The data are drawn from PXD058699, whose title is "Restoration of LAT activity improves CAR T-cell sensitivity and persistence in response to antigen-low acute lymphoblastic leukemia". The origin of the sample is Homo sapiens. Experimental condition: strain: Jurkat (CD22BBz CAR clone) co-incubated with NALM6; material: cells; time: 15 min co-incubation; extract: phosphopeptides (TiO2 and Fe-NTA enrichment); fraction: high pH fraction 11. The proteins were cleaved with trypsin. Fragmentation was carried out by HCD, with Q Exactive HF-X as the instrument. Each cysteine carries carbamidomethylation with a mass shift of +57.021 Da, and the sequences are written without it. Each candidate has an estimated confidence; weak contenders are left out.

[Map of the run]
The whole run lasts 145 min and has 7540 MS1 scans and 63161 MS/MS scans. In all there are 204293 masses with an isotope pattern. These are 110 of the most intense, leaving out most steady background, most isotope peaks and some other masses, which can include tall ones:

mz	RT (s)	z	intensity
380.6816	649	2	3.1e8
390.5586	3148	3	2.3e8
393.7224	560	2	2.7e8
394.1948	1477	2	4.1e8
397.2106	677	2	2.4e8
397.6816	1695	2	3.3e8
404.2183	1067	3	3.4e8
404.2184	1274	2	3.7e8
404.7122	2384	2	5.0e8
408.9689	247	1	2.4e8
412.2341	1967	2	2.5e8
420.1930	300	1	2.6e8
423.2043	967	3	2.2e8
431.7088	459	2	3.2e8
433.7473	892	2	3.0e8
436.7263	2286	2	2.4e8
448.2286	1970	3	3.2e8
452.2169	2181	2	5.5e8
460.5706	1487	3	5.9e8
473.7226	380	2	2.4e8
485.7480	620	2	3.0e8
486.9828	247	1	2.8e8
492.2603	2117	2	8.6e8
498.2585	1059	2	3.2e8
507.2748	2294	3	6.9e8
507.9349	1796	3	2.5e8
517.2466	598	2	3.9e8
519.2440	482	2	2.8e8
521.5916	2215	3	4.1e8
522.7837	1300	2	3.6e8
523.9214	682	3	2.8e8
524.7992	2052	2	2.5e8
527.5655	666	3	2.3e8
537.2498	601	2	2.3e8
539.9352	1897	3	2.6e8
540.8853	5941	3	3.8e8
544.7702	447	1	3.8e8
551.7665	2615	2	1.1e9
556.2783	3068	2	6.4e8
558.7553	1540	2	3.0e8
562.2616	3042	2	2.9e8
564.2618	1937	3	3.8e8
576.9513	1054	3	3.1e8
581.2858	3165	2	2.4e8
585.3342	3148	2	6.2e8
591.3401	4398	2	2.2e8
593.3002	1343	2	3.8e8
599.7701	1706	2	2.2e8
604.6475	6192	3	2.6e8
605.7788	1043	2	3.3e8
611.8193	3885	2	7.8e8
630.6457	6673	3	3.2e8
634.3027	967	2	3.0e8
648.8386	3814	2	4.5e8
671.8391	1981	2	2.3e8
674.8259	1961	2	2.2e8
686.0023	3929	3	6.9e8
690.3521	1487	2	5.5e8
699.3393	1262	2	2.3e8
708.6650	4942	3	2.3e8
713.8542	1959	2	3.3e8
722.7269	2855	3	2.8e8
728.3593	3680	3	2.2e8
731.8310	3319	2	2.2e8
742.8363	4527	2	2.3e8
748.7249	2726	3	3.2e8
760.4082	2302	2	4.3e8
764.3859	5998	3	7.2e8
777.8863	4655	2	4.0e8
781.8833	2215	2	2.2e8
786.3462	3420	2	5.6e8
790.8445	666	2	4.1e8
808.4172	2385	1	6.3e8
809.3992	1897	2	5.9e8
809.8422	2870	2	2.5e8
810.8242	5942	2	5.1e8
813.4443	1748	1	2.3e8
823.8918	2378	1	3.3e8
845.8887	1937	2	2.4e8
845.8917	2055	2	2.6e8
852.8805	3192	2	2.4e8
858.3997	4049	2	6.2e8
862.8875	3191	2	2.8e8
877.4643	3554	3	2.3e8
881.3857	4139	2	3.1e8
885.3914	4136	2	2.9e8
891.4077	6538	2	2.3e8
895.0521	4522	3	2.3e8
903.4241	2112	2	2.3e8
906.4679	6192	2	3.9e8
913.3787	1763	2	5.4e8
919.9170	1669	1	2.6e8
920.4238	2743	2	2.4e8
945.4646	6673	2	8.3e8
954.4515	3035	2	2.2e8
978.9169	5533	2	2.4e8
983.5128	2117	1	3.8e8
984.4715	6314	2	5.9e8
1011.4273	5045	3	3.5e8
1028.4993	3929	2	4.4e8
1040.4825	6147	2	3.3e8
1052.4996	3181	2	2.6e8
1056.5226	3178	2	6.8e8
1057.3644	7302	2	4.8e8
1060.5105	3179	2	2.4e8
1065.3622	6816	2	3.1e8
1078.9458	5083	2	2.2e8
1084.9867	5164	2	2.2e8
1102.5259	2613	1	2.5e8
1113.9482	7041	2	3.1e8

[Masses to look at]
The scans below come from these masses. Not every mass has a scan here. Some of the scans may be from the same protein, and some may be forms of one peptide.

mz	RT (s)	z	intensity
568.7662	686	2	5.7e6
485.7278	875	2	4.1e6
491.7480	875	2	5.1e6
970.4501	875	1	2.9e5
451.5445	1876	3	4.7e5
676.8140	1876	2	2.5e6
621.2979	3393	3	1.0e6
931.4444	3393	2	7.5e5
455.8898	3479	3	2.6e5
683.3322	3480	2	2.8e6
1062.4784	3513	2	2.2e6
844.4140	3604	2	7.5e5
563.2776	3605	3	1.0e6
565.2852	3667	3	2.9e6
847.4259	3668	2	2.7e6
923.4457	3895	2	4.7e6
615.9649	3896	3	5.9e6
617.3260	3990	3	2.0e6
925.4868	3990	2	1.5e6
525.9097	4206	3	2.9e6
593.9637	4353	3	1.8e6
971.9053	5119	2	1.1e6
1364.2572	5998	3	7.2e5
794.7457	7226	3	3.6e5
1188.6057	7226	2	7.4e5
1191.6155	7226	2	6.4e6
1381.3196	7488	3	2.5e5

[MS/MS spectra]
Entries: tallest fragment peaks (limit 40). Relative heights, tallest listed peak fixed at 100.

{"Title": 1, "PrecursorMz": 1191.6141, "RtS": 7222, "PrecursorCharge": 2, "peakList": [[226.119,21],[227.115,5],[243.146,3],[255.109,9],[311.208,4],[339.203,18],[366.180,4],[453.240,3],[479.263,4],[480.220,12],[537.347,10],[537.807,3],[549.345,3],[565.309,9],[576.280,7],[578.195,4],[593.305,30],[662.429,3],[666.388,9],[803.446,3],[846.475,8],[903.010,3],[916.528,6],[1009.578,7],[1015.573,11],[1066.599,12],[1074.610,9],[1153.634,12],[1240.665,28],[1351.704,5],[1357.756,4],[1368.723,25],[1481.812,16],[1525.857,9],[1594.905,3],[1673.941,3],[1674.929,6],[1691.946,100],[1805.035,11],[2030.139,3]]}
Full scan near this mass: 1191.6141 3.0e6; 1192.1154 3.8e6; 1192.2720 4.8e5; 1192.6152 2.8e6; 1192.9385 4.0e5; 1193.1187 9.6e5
Ranking:
1. NS(+79.97)APQLPLLQSSGPFVEGSIVR(+6.02) [very high, 99%]
From: Structural maintenance of chromosomes protein 5 (SMC5, Q8IY18)
Fragment annotation:
y5	537.347
y6	666.388
y9	1009.578
y10	1066.599
y11	1153.634
y12	1240.665
y13	1368.723
y14	1481.812
y15	1594.905
y16	1691.946
y16²⁺	846.475
y17	1805.035
y17²⁺	903.010
y19	2030.139
y19²⁺	1015.573
b5	578.195
y13-NH3	1351.704
y16-H2O	1673.941
y16-NH3	1674.929
b3-H3PO4	255.109
b5-H3PO4	480.220
b6-H3PO4	593.305
b8-H3PO4	803.446
b9-H3PO4	916.528
PQ internal	226.119
PQL internal	339.203
PQLPLL internal	662.429

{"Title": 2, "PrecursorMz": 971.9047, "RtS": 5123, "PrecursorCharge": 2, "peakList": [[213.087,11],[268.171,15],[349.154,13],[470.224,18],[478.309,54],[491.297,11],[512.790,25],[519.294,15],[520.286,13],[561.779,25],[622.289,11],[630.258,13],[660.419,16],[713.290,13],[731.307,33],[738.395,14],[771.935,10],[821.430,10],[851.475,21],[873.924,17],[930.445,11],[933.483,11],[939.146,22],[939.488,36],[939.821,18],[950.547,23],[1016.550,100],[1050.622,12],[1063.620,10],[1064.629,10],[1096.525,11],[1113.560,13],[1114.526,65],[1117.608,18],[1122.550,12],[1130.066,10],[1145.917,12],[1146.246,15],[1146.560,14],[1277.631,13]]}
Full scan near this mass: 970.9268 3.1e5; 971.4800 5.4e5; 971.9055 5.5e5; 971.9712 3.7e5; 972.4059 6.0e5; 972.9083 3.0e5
Ranking:
1. ALS(+79.97)TDCTPSGDLS(+79.97)PLSR(+6.02) [low, 55%]
2. ALST(+79.97)DCTPSGDLS(+79.97)PLSR(+6.02) [very low, 30%]
From: Arf-GAP with GTPase, ANK repeat and PH domain-containing protein 2 (AGAP2, Q99490)
Fragment annotation for the leading candidate:
y2	268.171
y4	478.309
y8	930.445
y10	1114.526
y6-H3PO4	660.419
y10-H3PO4	1016.550
y10-H2O	1096.525
y11-H3PO4	1117.608
y12-H3PO4	1277.631
b5-H3PO4	470.224
b6-H3PO4	630.258
b7-H3PO4	731.307

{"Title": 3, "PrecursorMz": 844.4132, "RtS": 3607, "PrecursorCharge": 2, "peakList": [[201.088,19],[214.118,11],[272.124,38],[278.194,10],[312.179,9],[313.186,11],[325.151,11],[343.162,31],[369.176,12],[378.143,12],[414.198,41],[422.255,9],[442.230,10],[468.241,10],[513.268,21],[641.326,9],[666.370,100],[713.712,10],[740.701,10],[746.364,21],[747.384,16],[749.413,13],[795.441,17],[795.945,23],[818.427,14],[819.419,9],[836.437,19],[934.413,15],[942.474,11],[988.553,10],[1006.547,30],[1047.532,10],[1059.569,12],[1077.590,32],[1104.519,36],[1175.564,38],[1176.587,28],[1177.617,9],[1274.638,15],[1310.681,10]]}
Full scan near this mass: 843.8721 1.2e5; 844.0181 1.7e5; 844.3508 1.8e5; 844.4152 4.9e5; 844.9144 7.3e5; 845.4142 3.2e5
Ranking:
1. AEAAAVAGLST(+79.97)PGSLHR [high, 95%]
From: Arf-GAP with GTPase, ANK repeat and PH domain-containing protein 2 (AGAP2, Q99490)
Fragment annotation:
y2	312.179
y6	666.370
y8	934.413
y10	1104.519
y11	1175.564
y12	1274.638
b2	201.088
b3	272.124
b4	343.162
b5	414.198
b6	513.268
b8	641.326
y7-H3PO4	749.413
y8-H3PO4	836.437
y10-H3PO4	1006.547
y11-H3PO4	1077.590
b4-H2O	325.151
AAA internal	214.118
AAAV internal	313.186

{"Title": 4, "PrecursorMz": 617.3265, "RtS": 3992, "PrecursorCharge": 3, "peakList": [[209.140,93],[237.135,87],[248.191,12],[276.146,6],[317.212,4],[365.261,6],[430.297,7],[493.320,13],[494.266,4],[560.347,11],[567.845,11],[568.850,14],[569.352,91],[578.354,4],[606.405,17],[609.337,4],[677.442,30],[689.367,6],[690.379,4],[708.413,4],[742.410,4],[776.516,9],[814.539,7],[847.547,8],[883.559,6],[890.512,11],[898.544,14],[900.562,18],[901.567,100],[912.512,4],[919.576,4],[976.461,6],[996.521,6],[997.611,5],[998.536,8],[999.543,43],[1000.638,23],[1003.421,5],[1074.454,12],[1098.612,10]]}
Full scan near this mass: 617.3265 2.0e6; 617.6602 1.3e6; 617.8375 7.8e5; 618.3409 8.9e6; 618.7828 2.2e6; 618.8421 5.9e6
Ranking:
1. LR(+6.02)TDS(+79.97)QSEAVAIQAIR(+6.02) [low, 50%]
2. LR(+6.02)TDSQS(+79.97)EAVAIQAIR(+6.02) [very low, 20%]
3. LR(+6.02)T(+79.97)DSQSEAVAIQAIR(+6.02) [very low, 20%]
From: Arf-GAP with GTPase, ANK repeat and PH domain-containing protein 2 (AGAP2, Q99490)
Fragment annotation for the leading candidate:
y3	365.261
y4	493.320
y5	606.405
y6	677.442
y7	776.516
y8	847.547
b8	1003.421
b9	1074.454
b6-H3PO4	689.367

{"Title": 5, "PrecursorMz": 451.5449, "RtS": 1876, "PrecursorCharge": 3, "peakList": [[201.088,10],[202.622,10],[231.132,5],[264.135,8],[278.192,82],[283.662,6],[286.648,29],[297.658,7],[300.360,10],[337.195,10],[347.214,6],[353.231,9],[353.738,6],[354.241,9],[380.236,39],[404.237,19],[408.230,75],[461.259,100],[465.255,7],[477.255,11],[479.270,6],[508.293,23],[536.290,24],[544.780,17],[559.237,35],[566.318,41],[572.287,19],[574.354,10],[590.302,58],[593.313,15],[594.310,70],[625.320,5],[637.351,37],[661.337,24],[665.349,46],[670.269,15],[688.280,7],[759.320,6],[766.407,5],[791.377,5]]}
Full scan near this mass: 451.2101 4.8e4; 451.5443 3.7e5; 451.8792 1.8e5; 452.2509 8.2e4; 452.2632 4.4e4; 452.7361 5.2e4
Ranking:
1. R(+6.02)SSAWAEGGS(+79.97)PR(+6.02) [very high, 99%]
From: Junction-mediating and -regulatory protein (JMY, Q8N9B5)
Fragment annotation:
y2	278.192
y5	559.237
y6	688.280
y7	759.320
b3	337.195
b4	408.230
b5	594.310
b5²⁺	297.658
b6	665.349
y3-H3PO4	347.214
y4-H3PO4	404.237
y4-H3PO4²⁺	202.622
y5-H3PO4	461.259
y5-H3PO4²⁺	231.132
y6-H3PO4	590.302
y6-H2O	670.269
y7-H3PO4	661.337
a4	380.236
a5	566.318
a6	637.351
AE internal	201.088

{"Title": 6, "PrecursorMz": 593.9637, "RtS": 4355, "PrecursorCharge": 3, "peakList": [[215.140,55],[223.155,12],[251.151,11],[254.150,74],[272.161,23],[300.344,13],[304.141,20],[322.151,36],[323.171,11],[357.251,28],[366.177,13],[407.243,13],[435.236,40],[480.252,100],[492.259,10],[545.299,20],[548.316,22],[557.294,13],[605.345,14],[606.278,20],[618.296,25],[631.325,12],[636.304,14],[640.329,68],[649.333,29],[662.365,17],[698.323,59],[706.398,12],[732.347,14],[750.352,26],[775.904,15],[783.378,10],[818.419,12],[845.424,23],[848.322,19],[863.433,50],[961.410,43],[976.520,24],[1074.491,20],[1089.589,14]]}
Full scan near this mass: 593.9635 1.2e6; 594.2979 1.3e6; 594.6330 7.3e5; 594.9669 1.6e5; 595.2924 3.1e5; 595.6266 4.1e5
Ranking:
1. LTGIPSHILNSS(+79.97)PSDR(+6.02) [moderate, 80%]
2. LTGIPSHILNS(+79.97)SPSDR(+6.02) [very low, 15%]
From: Death domain-containing protein CRADD (CRADD, P78560)
Fragment annotation for the leading candidate:
y4	480.252
y7	848.322
y8	961.410
y9	1074.491
y10²⁺	606.278
y12²⁺	698.323
y14²⁺	783.378
b2	215.140
b3	272.161
b7	706.398
y3-NH3	366.177
y6-H3PO4	636.304
y7-H3PO4	750.352
y8-H3PO4	863.433
y9-H3PO4	976.520
y10-H3PO4²⁺	557.294
y12-H3PO4²⁺	649.333
b3-H2O	254.150
HI-CO internal	223.155
HI internal	251.151
PSH-H2O internal	304.141
PSH internal	322.151
IPSH internal	435.236
PSHILN internal	662.365

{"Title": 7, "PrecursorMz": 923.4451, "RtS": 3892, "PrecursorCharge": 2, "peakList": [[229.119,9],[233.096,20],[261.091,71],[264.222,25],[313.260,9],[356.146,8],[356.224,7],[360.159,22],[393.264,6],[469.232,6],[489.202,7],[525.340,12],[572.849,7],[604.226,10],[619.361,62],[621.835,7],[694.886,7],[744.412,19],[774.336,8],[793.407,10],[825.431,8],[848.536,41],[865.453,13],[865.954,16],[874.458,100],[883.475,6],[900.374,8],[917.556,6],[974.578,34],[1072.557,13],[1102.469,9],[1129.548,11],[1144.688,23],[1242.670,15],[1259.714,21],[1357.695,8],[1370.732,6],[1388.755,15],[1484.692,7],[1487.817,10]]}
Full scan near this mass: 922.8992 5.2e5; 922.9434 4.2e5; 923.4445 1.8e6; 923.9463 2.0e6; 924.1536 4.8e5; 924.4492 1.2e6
Ranking:
1. MEVEDGLGS(+79.97)PK(+4.03)PEEIK(+4.03) [very high, 99%]
From: Mediator of RNA polymerase II transcription subunit 13-like (MED13L, Q71F56)
Fragment annotation:
y2	264.222
y3	393.264
y5	619.361
y7	848.536
y9	1072.557
y11	1242.670
y11²⁺	621.835
y12	1357.695
y14²⁺	793.407
b2	261.091
b3	360.159
b4	489.202
b5	604.226
b7	774.336
y8-H3PO4	917.556
y9-H3PO4	974.578
y11-H3PO4	1144.688
y11-H3PO4²⁺	572.849
y12-H3PO4	1259.714
y13-H3PO4	1388.755
y13-H3PO4²⁺	694.886
y14-H3PO4	1487.817
y14-H3PO4²⁺	744.412
b9-H3PO4	900.374
b11-H3PO4	1129.548
b14-H3PO4	1484.692
a2	233.096
p-H3PO4²⁺	874.458
EV internal	229.119
PEE internal	356.146
PEEI internal	469.232

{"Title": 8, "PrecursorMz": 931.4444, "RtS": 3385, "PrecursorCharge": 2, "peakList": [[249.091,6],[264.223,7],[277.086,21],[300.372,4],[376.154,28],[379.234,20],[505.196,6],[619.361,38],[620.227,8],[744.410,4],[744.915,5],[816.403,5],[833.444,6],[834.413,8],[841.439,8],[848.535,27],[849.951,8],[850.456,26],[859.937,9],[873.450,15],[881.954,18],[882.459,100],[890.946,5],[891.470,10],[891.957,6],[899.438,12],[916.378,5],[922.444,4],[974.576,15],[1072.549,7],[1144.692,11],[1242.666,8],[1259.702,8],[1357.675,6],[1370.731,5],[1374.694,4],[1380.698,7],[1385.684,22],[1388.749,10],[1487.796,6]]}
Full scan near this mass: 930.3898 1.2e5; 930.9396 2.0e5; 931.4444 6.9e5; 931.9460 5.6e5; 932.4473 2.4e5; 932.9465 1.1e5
Compared with scan 7, the neutral mass is about 16.00 Da heavier. Recurring here: scan 7's y2, y5, y7, y9, y11 and y12. Shifted by that mass: scan 7's b2 to 277.086, b3 to 376.154, b4 to 505.196, b5 to 620.227.
Ranking:
1. M(+15.99)EVEDGLGS(+79.97)PK(+4.03)PEEIK(+4.03) [very high, 99%]
From: Mediator of RNA polymerase II transcription subunit 13-like (MED13L, Q71F56)
Fragment annotation:
y2	264.223
y5	619.361
y7	848.535
y9	1072.549
y11	1242.666
y12	1357.675
b2	277.086
b3	376.154
b4	505.196
b5	620.227
y9-H3PO4	974.576
y11-H3PO4	1144.692
y12-H3PO4	1259.702
y13-H3PO4	1388.749
y14-H3PO4²⁺	744.410
b9-H3PO4	916.378
a2	249.091
p-H3PO4²⁺	882.459
p-CH4SO²⁺	899.438
p-H2O²⁺	922.444
y14-H3PO4²⁺+i	744.915

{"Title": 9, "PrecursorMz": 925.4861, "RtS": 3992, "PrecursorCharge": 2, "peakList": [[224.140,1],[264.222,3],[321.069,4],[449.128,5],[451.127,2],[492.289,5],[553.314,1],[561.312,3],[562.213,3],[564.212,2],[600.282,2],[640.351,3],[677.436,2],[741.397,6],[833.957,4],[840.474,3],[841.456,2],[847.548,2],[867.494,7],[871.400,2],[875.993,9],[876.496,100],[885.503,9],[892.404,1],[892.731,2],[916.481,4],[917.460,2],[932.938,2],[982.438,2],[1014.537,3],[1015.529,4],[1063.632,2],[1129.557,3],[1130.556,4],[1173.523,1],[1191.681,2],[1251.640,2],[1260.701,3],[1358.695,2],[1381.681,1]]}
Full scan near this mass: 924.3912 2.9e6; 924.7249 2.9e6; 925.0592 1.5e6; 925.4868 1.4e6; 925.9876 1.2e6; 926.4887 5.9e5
Ranking:
1. LR(+6.02)TDS(+79.97)QSEAVAIQAIR(+6.02) [moderate, 70%]
2. something else [very low, 30%]
From: Arf-GAP with GTPase, ANK repeat and PH domain-containing protein 2 (AGAP2, Q99490), if the peptide is right
Fragment annotation:
y6	677.436
y8	847.548
y10	1063.632
y11	1191.681
y12	1358.695
b4	492.289
b10	1173.523
y12-H3PO4	1260.701
b5-H3PO4	561.312
p-H3PO4²⁺	876.496
p-H2O²⁺	916.481

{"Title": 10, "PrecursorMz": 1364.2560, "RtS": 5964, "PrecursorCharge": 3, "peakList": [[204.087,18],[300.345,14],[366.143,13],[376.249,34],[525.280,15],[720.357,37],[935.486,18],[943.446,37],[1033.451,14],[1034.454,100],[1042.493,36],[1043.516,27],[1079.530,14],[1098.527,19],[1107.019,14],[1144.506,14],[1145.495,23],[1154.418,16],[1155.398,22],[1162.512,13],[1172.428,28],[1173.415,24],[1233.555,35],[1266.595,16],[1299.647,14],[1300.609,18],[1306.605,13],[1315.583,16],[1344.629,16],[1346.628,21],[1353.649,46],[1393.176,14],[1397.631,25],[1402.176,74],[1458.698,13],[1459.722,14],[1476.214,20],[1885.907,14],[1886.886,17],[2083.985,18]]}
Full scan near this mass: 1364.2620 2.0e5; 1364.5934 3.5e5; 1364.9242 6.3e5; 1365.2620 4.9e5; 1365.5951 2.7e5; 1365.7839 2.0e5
Ranking:
1. GQNGDDSS(+79.97)AGGDFPPPAEVEPTPEAELLAQPCHDSEASK(+4.03) [low, 45%]
2. GQNGDDS(+79.97)SAGGDFPPPAEVEPTPEAELLAQPCHDSEASK(+4.03) [low, 45%]
From: Protein HEXIM1 (HEXIM1, O94992)
Fragment annotation for the leading candidate:
y5	525.280
y9	1034.454
y10	1162.512
y11	1233.555
y12	1346.628
y13	1459.722
y17	1885.907
y17²⁺	943.446
y19	2083.985
y19²⁺	1042.493
y20²⁺	1107.019
y25²⁺	1353.649
y26²⁺	1402.176
y10-H2O	1144.506
y10-NH3	1145.495
y20-NH3²⁺	1098.527
y25-H2O²⁺	1344.629
y26-H2O²⁺	1393.176

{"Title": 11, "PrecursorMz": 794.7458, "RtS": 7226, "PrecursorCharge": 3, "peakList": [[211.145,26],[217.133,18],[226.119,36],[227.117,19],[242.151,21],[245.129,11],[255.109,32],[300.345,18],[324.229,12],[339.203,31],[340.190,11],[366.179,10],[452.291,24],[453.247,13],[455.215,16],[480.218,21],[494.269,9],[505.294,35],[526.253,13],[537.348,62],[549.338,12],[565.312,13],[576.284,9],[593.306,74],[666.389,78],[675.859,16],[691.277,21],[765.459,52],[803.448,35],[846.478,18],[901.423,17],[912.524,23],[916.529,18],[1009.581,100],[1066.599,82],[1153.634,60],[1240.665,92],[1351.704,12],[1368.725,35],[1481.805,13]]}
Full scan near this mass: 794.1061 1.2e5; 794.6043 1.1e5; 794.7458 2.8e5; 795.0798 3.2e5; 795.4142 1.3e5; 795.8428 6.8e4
Same neutral mass as scan 1, in a different charge state and at about the same time. The peaks in common include that scan's y6, y9, y10, y11, y12, y13, y14 and y16²⁺.
Ranking:
1. NS(+79.97)APQLPLLQSSGPFVEGSIVR(+6.02) [very high, 99%]
From: Structural maintenance of chromosomes protein 5 (SMC5, Q8IY18)
Fragment annotation:
y5	537.348
y6	666.389
y7	765.459
y8	912.524
y9	1009.581
y9²⁺	505.294
y10	1066.599
y11	1153.634
y12	1240.665
y13	1368.725
y14	1481.805
y16²⁺	846.478
b6	691.277
b8	901.423
y13-NH3	1351.704
y13-H2O²⁺	675.859
b3-H3PO4	255.109
b5-H3PO4	480.218
b6-H3PO4	593.306
b8-H3PO4	803.448
b9-H3PO4	916.529
LP internal	211.145
PF-CO internal	217.133
PQ internal	226.119
QL internal	242.151
PF internal	245.129
LPL internal	324.229
PQL internal	339.203
QLPL internal	452.291
PQLPL internal	549.338

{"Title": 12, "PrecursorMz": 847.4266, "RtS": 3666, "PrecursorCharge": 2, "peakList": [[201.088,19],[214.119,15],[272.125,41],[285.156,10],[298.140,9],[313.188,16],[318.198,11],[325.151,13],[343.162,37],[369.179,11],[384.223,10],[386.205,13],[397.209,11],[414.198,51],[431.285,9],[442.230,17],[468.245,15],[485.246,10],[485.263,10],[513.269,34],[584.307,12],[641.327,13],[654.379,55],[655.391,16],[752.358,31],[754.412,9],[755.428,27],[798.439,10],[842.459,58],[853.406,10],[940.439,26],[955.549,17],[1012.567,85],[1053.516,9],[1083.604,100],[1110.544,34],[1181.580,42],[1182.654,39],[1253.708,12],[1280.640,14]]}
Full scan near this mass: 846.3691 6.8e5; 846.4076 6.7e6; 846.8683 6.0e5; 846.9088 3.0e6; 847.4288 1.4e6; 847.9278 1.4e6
Compared with scan 3, the neutral mass is about 6.03 Da heavier. Shared peaks include that scan's b2, b3, b4, b5, b6 and b8. Moved by the same mass: that scan's y2 to 318.198, y8 to 940.439, y10 to 1110.544, y11 to 1181.580, y12 to 1280.640.
Ranking:
1. AEAAAVAGLSTPGS(+79.97)LHR(+6.02) [very high, 99%]
From: Arf-GAP with GTPase, ANK repeat and PH domain-containing protein 2 (AGAP2, Q99490)
Fragment annotation:
y2	318.198
y3	431.285
y6	752.358
y7	853.406
y8	940.439
y9	1053.516
y10	1110.544
y11	1181.580
y12	1280.640
b2	201.088
b3	272.125
b4	343.162
b5	414.198
b6	513.269
b7	584.307
b8	641.327
b9	754.412
y6-H3PO4	654.379
y7-H3PO4	755.428
y8-H3PO4	842.459
y9-H3PO4	955.549
y10-H3PO4	1012.567
y11-H3PO4	1083.604
y13-H3PO4	1253.708
b4-H2O	325.151
a5	386.205
p-H3PO4²⁺	798.439
AAA internal	214.119
AAAV internal	313.188

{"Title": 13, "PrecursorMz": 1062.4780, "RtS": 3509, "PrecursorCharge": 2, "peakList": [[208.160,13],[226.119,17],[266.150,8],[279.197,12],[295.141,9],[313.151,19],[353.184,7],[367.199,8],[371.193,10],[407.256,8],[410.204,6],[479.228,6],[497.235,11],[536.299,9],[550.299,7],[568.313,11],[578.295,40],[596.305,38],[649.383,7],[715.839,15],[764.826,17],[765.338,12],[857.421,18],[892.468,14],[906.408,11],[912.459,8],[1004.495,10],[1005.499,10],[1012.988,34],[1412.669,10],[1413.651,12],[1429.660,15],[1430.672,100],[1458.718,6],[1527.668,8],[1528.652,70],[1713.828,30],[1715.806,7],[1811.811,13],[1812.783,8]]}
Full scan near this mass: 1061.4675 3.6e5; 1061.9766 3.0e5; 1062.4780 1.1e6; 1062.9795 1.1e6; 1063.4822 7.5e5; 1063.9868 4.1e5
Ranking:
1. SPQPSVPEQS(+79.97)DNELEQAGK(+4.03) [very high, 99%]
From: N-acetyltransferase ESCO1 (ESCO1, Q5FWF5)
Fragment annotation:
y2	208.160
y3	279.197
y4	407.256
y5	536.299
y6	649.383
y8	892.468
y13	1528.652
y13²⁺	764.826
y16	1811.811
y16²⁺	906.408
b3	313.151
b4	410.204
b5	497.235
b6	596.305
y13-H3PO4	1430.672
y13-H3PO4²⁺	715.839
y16-H3PO4	1713.828
y16-H3PO4²⁺	857.421
b3-H2O	295.141
b5-H2O	479.228
b6-H2O	578.295
a6	568.313
PQ internal	226.119
LEQ-H2O internal	353.184
LEQ internal	371.193

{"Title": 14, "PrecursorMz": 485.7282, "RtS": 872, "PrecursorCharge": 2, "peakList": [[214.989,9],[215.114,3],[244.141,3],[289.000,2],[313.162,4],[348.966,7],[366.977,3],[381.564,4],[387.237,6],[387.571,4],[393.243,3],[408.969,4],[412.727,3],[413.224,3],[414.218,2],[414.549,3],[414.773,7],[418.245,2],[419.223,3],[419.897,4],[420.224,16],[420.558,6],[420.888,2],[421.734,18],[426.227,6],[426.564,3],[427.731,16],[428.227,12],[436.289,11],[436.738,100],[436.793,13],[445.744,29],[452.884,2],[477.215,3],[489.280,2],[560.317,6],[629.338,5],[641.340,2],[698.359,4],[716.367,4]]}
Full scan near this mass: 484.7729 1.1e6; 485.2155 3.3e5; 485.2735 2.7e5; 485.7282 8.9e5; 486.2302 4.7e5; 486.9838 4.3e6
Ranking:
1. RSS(+79.97)AASVGR [high, 95%]
From: Arf-GAP with GTPase, ANK repeat and PH domain-containing protein 2 (AGAP2, Q99490)
Fragment annotation:
y4	418.245
y5	489.280
y6	560.317
b2	244.141
y2-NH3	215.114
y7-H3PO4	629.338
y8-H3PO4	716.367
b3-H3PO4	313.162
b7-H3PO4	641.340
b8-H3PO4	698.359
p-H3PO4²⁺	436.738
p-NH3²⁺	477.215

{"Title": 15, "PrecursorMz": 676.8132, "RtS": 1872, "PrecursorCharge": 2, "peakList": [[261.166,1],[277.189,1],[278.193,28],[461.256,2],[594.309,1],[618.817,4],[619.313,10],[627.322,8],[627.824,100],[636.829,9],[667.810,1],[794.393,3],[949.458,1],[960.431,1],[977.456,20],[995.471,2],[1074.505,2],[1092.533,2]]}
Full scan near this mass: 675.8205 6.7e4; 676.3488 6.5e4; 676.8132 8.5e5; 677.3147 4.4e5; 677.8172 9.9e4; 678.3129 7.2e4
Ranking:
1. R(+6.02)SSAWAEGGS(+79.97)PR(+6.02) [high, 90%]
From: Junction-mediating and -regulatory protein (JMY, Q8N9B5)
Fragment annotation:
y2	278.193
b5	594.309
b7	794.393
y2-NH3	261.166
y5-H3PO4	461.256
y11-H3PO4	1092.533
b10-H3PO4	977.456
b11-H3PO4	1074.505
p-H3PO4²⁺	627.824
p-H2O²⁺	667.810

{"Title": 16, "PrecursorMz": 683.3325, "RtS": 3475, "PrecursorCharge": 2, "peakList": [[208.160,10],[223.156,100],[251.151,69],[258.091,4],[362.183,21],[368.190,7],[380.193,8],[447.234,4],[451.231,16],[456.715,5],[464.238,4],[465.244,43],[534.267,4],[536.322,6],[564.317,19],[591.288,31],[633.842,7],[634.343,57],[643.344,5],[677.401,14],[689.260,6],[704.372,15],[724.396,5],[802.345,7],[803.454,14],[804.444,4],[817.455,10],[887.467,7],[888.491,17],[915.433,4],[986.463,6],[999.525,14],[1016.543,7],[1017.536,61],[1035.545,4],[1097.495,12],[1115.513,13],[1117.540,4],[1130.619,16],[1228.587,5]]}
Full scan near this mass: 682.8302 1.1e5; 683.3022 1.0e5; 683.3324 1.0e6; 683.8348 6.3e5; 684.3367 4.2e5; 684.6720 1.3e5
Ranking:
1. HIEALLGS(+79.97)PCGK(+4.03) [very high, 99%]
From: Isoform 3 of Cysteine--tRNA ligase, cytoplasmic (CARS1, P49589-3)
Fragment annotation:
y2	208.160
y3	368.190
y4	465.244
y6	689.260
y7	802.345
y8	915.433
y9	986.463
y10	1115.513
y11	1228.587
b2	251.151
b3	380.193
b4	451.231
b5	564.317
b6	677.401
y4-H2O	447.234
y5-H3PO4	534.267
y6-H3PO4	591.288
y7-H3PO4	704.372
y8-H3PO4	817.455
y9-H3PO4	888.491
y10-H3PO4	1017.536
y10-H2O	1097.495
y11-H3PO4	1130.619
b3-H2O	362.183
b11-H3PO4	1117.540
a2	223.156
a5	536.322
p-H3PO4²⁺	634.343
PC internal	258.091

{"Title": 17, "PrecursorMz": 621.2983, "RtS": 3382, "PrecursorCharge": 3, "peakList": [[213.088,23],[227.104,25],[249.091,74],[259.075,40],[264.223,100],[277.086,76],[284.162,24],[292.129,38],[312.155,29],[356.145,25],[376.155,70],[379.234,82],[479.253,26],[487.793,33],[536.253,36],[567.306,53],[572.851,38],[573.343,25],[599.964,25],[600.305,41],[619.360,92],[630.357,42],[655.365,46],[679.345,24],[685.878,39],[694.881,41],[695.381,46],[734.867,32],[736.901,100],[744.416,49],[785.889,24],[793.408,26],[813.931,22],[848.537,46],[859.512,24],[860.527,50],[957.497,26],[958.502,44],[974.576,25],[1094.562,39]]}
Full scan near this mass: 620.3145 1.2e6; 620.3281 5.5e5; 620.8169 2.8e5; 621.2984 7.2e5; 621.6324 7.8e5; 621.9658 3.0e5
Same neutral mass as scan 8, at another charge and at about the same time. Shared peaks include scan 8's b2, b3, y2, y5 and y7.
Ranking:
1. M(+15.99)EVEDGLGS(+79.97)PK(+4.03)PEEIK(+4.03) [very high, 99%]
From: Mediator of RNA polymerase II transcription subunit 13-like (MED13L, Q71F56)
Fragment annotation:
y2	264.223
y5	619.360
y7	848.537
y12²⁺	679.345
y14²⁺	793.408
b2	277.086
b3	376.155
y9-H3PO4	974.576
y9-H3PO4²⁺	487.793
y11-H3PO4²⁺	572.851
y12-H3PO4²⁺	630.357
y13-H3PO4²⁺	694.881
y13-H2O²⁺	734.867
y14-H3PO4²⁺	744.416
b2-CH4SO	213.088
b2-H2O	259.075
b3-CH4SO	312.155
a2	249.091
p-CH4SO³⁺	599.964
PE internal	227.104
PEE internal	356.145
y13-H3PO4²⁺+i	695.381

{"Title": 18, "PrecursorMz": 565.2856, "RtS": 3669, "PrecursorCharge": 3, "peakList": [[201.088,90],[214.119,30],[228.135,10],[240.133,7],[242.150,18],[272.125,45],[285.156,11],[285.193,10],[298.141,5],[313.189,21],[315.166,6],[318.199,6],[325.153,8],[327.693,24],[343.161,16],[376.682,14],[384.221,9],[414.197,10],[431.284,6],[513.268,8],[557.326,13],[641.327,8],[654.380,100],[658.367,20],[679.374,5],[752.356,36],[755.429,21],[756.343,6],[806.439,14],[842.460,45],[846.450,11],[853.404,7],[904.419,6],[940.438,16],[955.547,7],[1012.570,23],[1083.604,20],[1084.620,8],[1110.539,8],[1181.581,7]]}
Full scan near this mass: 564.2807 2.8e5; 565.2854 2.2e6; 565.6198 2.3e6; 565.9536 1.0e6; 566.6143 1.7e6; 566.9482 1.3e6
The same neutral mass as scan 12, at another charge and at about the same time. The peaks in common include that scan's b8, y2, y3, y6, y7, y8, y10 and y11.
Ranking:
1. AEAAAVAGLSTPGS(+79.97)LHR(+6.02) [very high, 99%]
From: Arf-GAP with GTPase, ANK repeat and PH domain-containing protein 2 (AGAP2, Q99490)
Fragment annotation:
y2	318.199
y3	431.284
y6	752.356
y6²⁺	376.682
y7	853.404
y8	940.438
y10	1110.539
y11	1181.581
b2	201.088
b3	272.125
b4	343.161
b5	414.197
b6	513.268
b8	641.327
y5-H3PO4	557.326
y6-H3PO4	654.380
y6-H3PO4²⁺	327.693
y7-H3PO4	755.429
y8-H3PO4	842.460
y9-H3PO4	955.547
y10-H3PO4	1012.570
y11-H3PO4	1083.604
b4-H2O	325.153
a4	315.166
AAA internal	214.119
VAG internal	228.135
AAV internal	242.150
AAAV internal	313.189

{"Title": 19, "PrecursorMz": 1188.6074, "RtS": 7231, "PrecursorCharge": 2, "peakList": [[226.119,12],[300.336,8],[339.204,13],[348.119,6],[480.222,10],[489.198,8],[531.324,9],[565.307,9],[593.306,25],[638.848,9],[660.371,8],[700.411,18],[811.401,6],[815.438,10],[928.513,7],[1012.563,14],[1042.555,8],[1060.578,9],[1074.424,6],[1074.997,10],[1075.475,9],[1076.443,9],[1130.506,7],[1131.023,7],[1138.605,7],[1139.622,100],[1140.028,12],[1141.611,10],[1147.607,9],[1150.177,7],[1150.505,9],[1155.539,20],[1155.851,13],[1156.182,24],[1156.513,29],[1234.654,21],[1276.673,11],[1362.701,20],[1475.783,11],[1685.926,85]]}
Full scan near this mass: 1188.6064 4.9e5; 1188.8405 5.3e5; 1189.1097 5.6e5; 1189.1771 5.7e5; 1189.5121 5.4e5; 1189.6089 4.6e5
Relative to scan 1, this peptide measures about 6.01 Da lighter. Shifted by that mass: that scan's y5 to 531.324, y6 to 660.371, y10 to 1060.578, y11 to 1147.607, y12 to 1234.654.
Ranking:
1. NS(+79.97)APQLPLLQSSGPFVEGSIVR [high, 90%]
From: Structural maintenance of chromosomes protein 5 (SMC5, Q8IY18)
Fragment annotation:
y5	531.324
y6	660.371
y10	1060.578
y11	1147.607
y12	1234.654
y13	1362.701
y14	1475.783
y16	1685.926
y19²⁺	1012.563
y10-H2O	1042.555
y11-H2O²⁺	565.307
b5-H3PO4	480.222
b6-H3PO4	593.306
p-H3PO4²⁺	1139.622
PQ internal	226.119
PQL internal	339.204

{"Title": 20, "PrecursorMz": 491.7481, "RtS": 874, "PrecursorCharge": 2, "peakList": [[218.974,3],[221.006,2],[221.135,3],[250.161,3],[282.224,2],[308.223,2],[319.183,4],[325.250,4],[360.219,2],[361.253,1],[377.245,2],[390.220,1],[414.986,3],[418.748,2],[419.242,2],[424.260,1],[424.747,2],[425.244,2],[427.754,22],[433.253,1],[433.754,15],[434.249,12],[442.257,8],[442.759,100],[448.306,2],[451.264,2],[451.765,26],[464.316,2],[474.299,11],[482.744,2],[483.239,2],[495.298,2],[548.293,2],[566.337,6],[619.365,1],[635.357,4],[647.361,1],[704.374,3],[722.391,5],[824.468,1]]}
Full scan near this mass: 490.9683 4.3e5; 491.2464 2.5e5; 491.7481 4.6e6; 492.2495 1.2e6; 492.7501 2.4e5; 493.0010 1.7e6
Ranking:
1. R(+6.02)SS(+79.97)AASVGR(+6.02) [high, 95%]
From: Arf-GAP with GTPase, ANK repeat and PH domain-containing protein 2 (AGAP2, Q99490)
Fragment annotation:
y4	424.260
y5	495.298
y6	566.337
b2	250.161
y2-NH3	221.135
y7-H3PO4	635.357
y8-H3PO4	722.391
b3-H3PO4	319.183
b4-H3PO4	390.220
b6-H3PO4	548.293
b7-H3PO4	647.361
b8-H3PO4	704.374
p-H3PO4²⁺	442.759
p-H2O²⁺	482.744
p-NH3²⁺	483.239

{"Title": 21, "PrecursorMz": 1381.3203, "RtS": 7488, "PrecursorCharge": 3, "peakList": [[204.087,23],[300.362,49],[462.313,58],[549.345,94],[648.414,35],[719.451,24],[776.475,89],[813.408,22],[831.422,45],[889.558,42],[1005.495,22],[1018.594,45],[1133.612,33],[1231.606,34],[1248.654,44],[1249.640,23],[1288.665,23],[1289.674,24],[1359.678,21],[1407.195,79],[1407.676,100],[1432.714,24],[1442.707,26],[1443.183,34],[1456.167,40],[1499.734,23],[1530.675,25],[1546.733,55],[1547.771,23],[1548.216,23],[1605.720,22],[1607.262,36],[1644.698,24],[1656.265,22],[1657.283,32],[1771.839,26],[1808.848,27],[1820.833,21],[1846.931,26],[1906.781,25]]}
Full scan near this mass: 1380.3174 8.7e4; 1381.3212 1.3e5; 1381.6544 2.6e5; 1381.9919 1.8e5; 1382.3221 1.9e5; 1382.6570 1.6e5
Ranking:
1. AGSSSLTQVTDLAPSLHDLDNIFDNS(+79.97)DDDELGAVSPALR(+6.02) [high, 90%]
From: Mediator of RNA polymerase II transcription subunit 13-like (MED13L, Q71F56)
Fragment annotation:
y4	462.313
y5	549.345
y6	648.414
y7	719.451
y8	776.475
y9	889.558
y10	1018.594
y11	1133.612
y12	1248.654
y14	1530.675
y15	1644.698
y17	1906.781
y26²⁺	1456.167
y28²⁺	1548.216
y29²⁺	1605.720
y30²⁺	1656.265
b9	831.422
b13	1231.606
y14-H3PO4	1432.714
y15-H3PO4	1546.733
y17-H3PO4	1808.848
y26-H3PO4²⁺	1407.195
y27-H3PO4²⁺	1442.707
y30-H3PO4²⁺	1607.262
b9-H2O	813.408

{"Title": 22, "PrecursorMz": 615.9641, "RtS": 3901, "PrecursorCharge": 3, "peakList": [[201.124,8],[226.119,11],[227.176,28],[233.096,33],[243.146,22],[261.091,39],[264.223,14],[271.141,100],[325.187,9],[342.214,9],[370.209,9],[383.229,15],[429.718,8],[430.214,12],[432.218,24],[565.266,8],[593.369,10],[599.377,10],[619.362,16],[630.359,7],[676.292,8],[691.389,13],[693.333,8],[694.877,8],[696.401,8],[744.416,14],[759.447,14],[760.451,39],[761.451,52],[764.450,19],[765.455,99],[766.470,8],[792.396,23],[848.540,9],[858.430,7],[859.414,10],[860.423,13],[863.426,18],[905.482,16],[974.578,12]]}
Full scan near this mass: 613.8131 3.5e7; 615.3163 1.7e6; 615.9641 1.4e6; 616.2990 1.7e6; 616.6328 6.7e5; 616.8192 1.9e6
The same neutral mass as scan 7, in a different charge state and at about the same time. Recurring here: that scan's b2, y2, y5 and y7.
Ranking:
1. MEVEDGLGS(+79.97)PK(+4.03)PEEIK(+4.03) [high, 90%]
From: Mediator of RNA polymerase II transcription subunit 13-like (MED13L, Q71F56)
Fragment annotation:
y2	264.223
y5	619.362
y7	848.540
b2	261.091
y9-H3PO4	974.578
y12-H3PO4²⁺	630.359
y13-H3PO4²⁺	694.877
y14-H3PO4²⁺	744.416
a2	233.096

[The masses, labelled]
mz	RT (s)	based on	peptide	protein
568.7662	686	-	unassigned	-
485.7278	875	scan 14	RSS(+79.97)AASVGR	AGAP2
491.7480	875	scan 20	R(+6.02)SS(+79.97)AASVGR(+6.02)	AGAP2
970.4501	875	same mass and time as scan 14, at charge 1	RSS(+79.97)AASVGR	AGAP2
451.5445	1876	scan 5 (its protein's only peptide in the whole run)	R(+6.02)SSAWAEGGS(+79.97)PR(+6.02)	JMY (rests on one peptide)
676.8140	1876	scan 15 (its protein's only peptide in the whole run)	R(+6.02)SSAWAEGGS(+79.97)PR(+6.02)	JMY (rests on one peptide)
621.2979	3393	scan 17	M(+15.99)EVEDGLGS(+79.97)PK(+4.03)PEEIK(+4.03)	MED13L
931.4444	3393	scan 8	M(+15.99)EVEDGLGS(+79.97)PK(+4.03)PEEIK(+4.03)	MED13L
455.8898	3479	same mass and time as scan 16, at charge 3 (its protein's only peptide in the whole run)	HIEALLGS(+79.97)PCGK(+4.03)	CARS1 (rests on one peptide)
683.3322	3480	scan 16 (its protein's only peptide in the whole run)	HIEALLGS(+79.97)PCGK(+4.03)	CARS1 (rests on one peptide)
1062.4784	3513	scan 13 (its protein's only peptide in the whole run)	SPQPSVPEQS(+79.97)DNELEQAGK(+4.03)	ESCO1 (rests on one peptide)
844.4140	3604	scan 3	AEAAAVAGLST(+79.97)PGSLHR	AGAP2
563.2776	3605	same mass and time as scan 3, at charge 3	AEAAAVAGLST(+79.97)PGSLHR	AGAP2
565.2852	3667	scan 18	AEAAAVAGLSTPGS(+79.97)LHR(+6.02)	AGAP2
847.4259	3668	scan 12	AEAAAVAGLSTPGS(+79.97)LHR(+6.02)	AGAP2
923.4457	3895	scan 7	MEVEDGLGS(+79.97)PK(+4.03)PEEIK(+4.03)	MED13L
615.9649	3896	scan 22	MEVEDGLGS(+79.97)PK(+4.03)PEEIK(+4.03)	MED13L
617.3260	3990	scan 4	LR(+6.02)TDS(+79.97)QSEAVAIQAIR(+6.02) (site uncertain)	AGAP2
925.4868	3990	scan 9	LR(+6.02)TDS(+79.97)QSEAVAIQAIR(+6.02) (uncertain)	AGAP2, if the peptide is right
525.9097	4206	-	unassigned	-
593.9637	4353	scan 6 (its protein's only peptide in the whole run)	LTGIPSHILNSS(+79.97)PSDR(+6.02) (site uncertain)	CRADD (rests on one peptide)
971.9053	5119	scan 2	ALS(+79.97)TDCTPSGDLS(+79.97)PLSR(+6.02) (site uncertain)	AGAP2
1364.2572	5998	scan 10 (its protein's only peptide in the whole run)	GQNGDDSS(+79.97)AGGDFPPPAEVEPTPEAELLAQPCHDSEASK(+4.03) (site uncertain)	HEXIM1 (rests on one peptide)
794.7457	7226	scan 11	NS(+79.97)APQLPLLQSSGPFVEGSIVR(+6.02)	SMC5
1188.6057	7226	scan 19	NS(+79.97)APQLPLLQSSGPFVEGSIVR	SMC5
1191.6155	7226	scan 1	NS(+79.97)APQLPLLQSSGPFVEGSIVR(+6.02)	SMC5
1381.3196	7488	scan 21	AGSSSLTQVTDLAPSLHDLDNIFDNS(+79.97)DDDELGAVSPALR(+6.02)	MED13L

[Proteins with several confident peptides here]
- Scans 2, 3, 4, 12, 14, 18 and 20: 4 peptides of Arf-GAP with GTPase, ANK repeat and PH domain-containing protein 2 (AGAP2, Q99490). These scans cover residues 625-641, 806-822, 923-938 and 1176-1184 of its 1192 residues. Scan 9 may belong here too.
- Scans 7, 8, 17, 21 and 22: 2 peptides of Mediator of RNA polymerase II transcription subunit 13-like (MED13L, Q71F56). These scans cover residues 792-830 and 915-930 of its 2210 residues.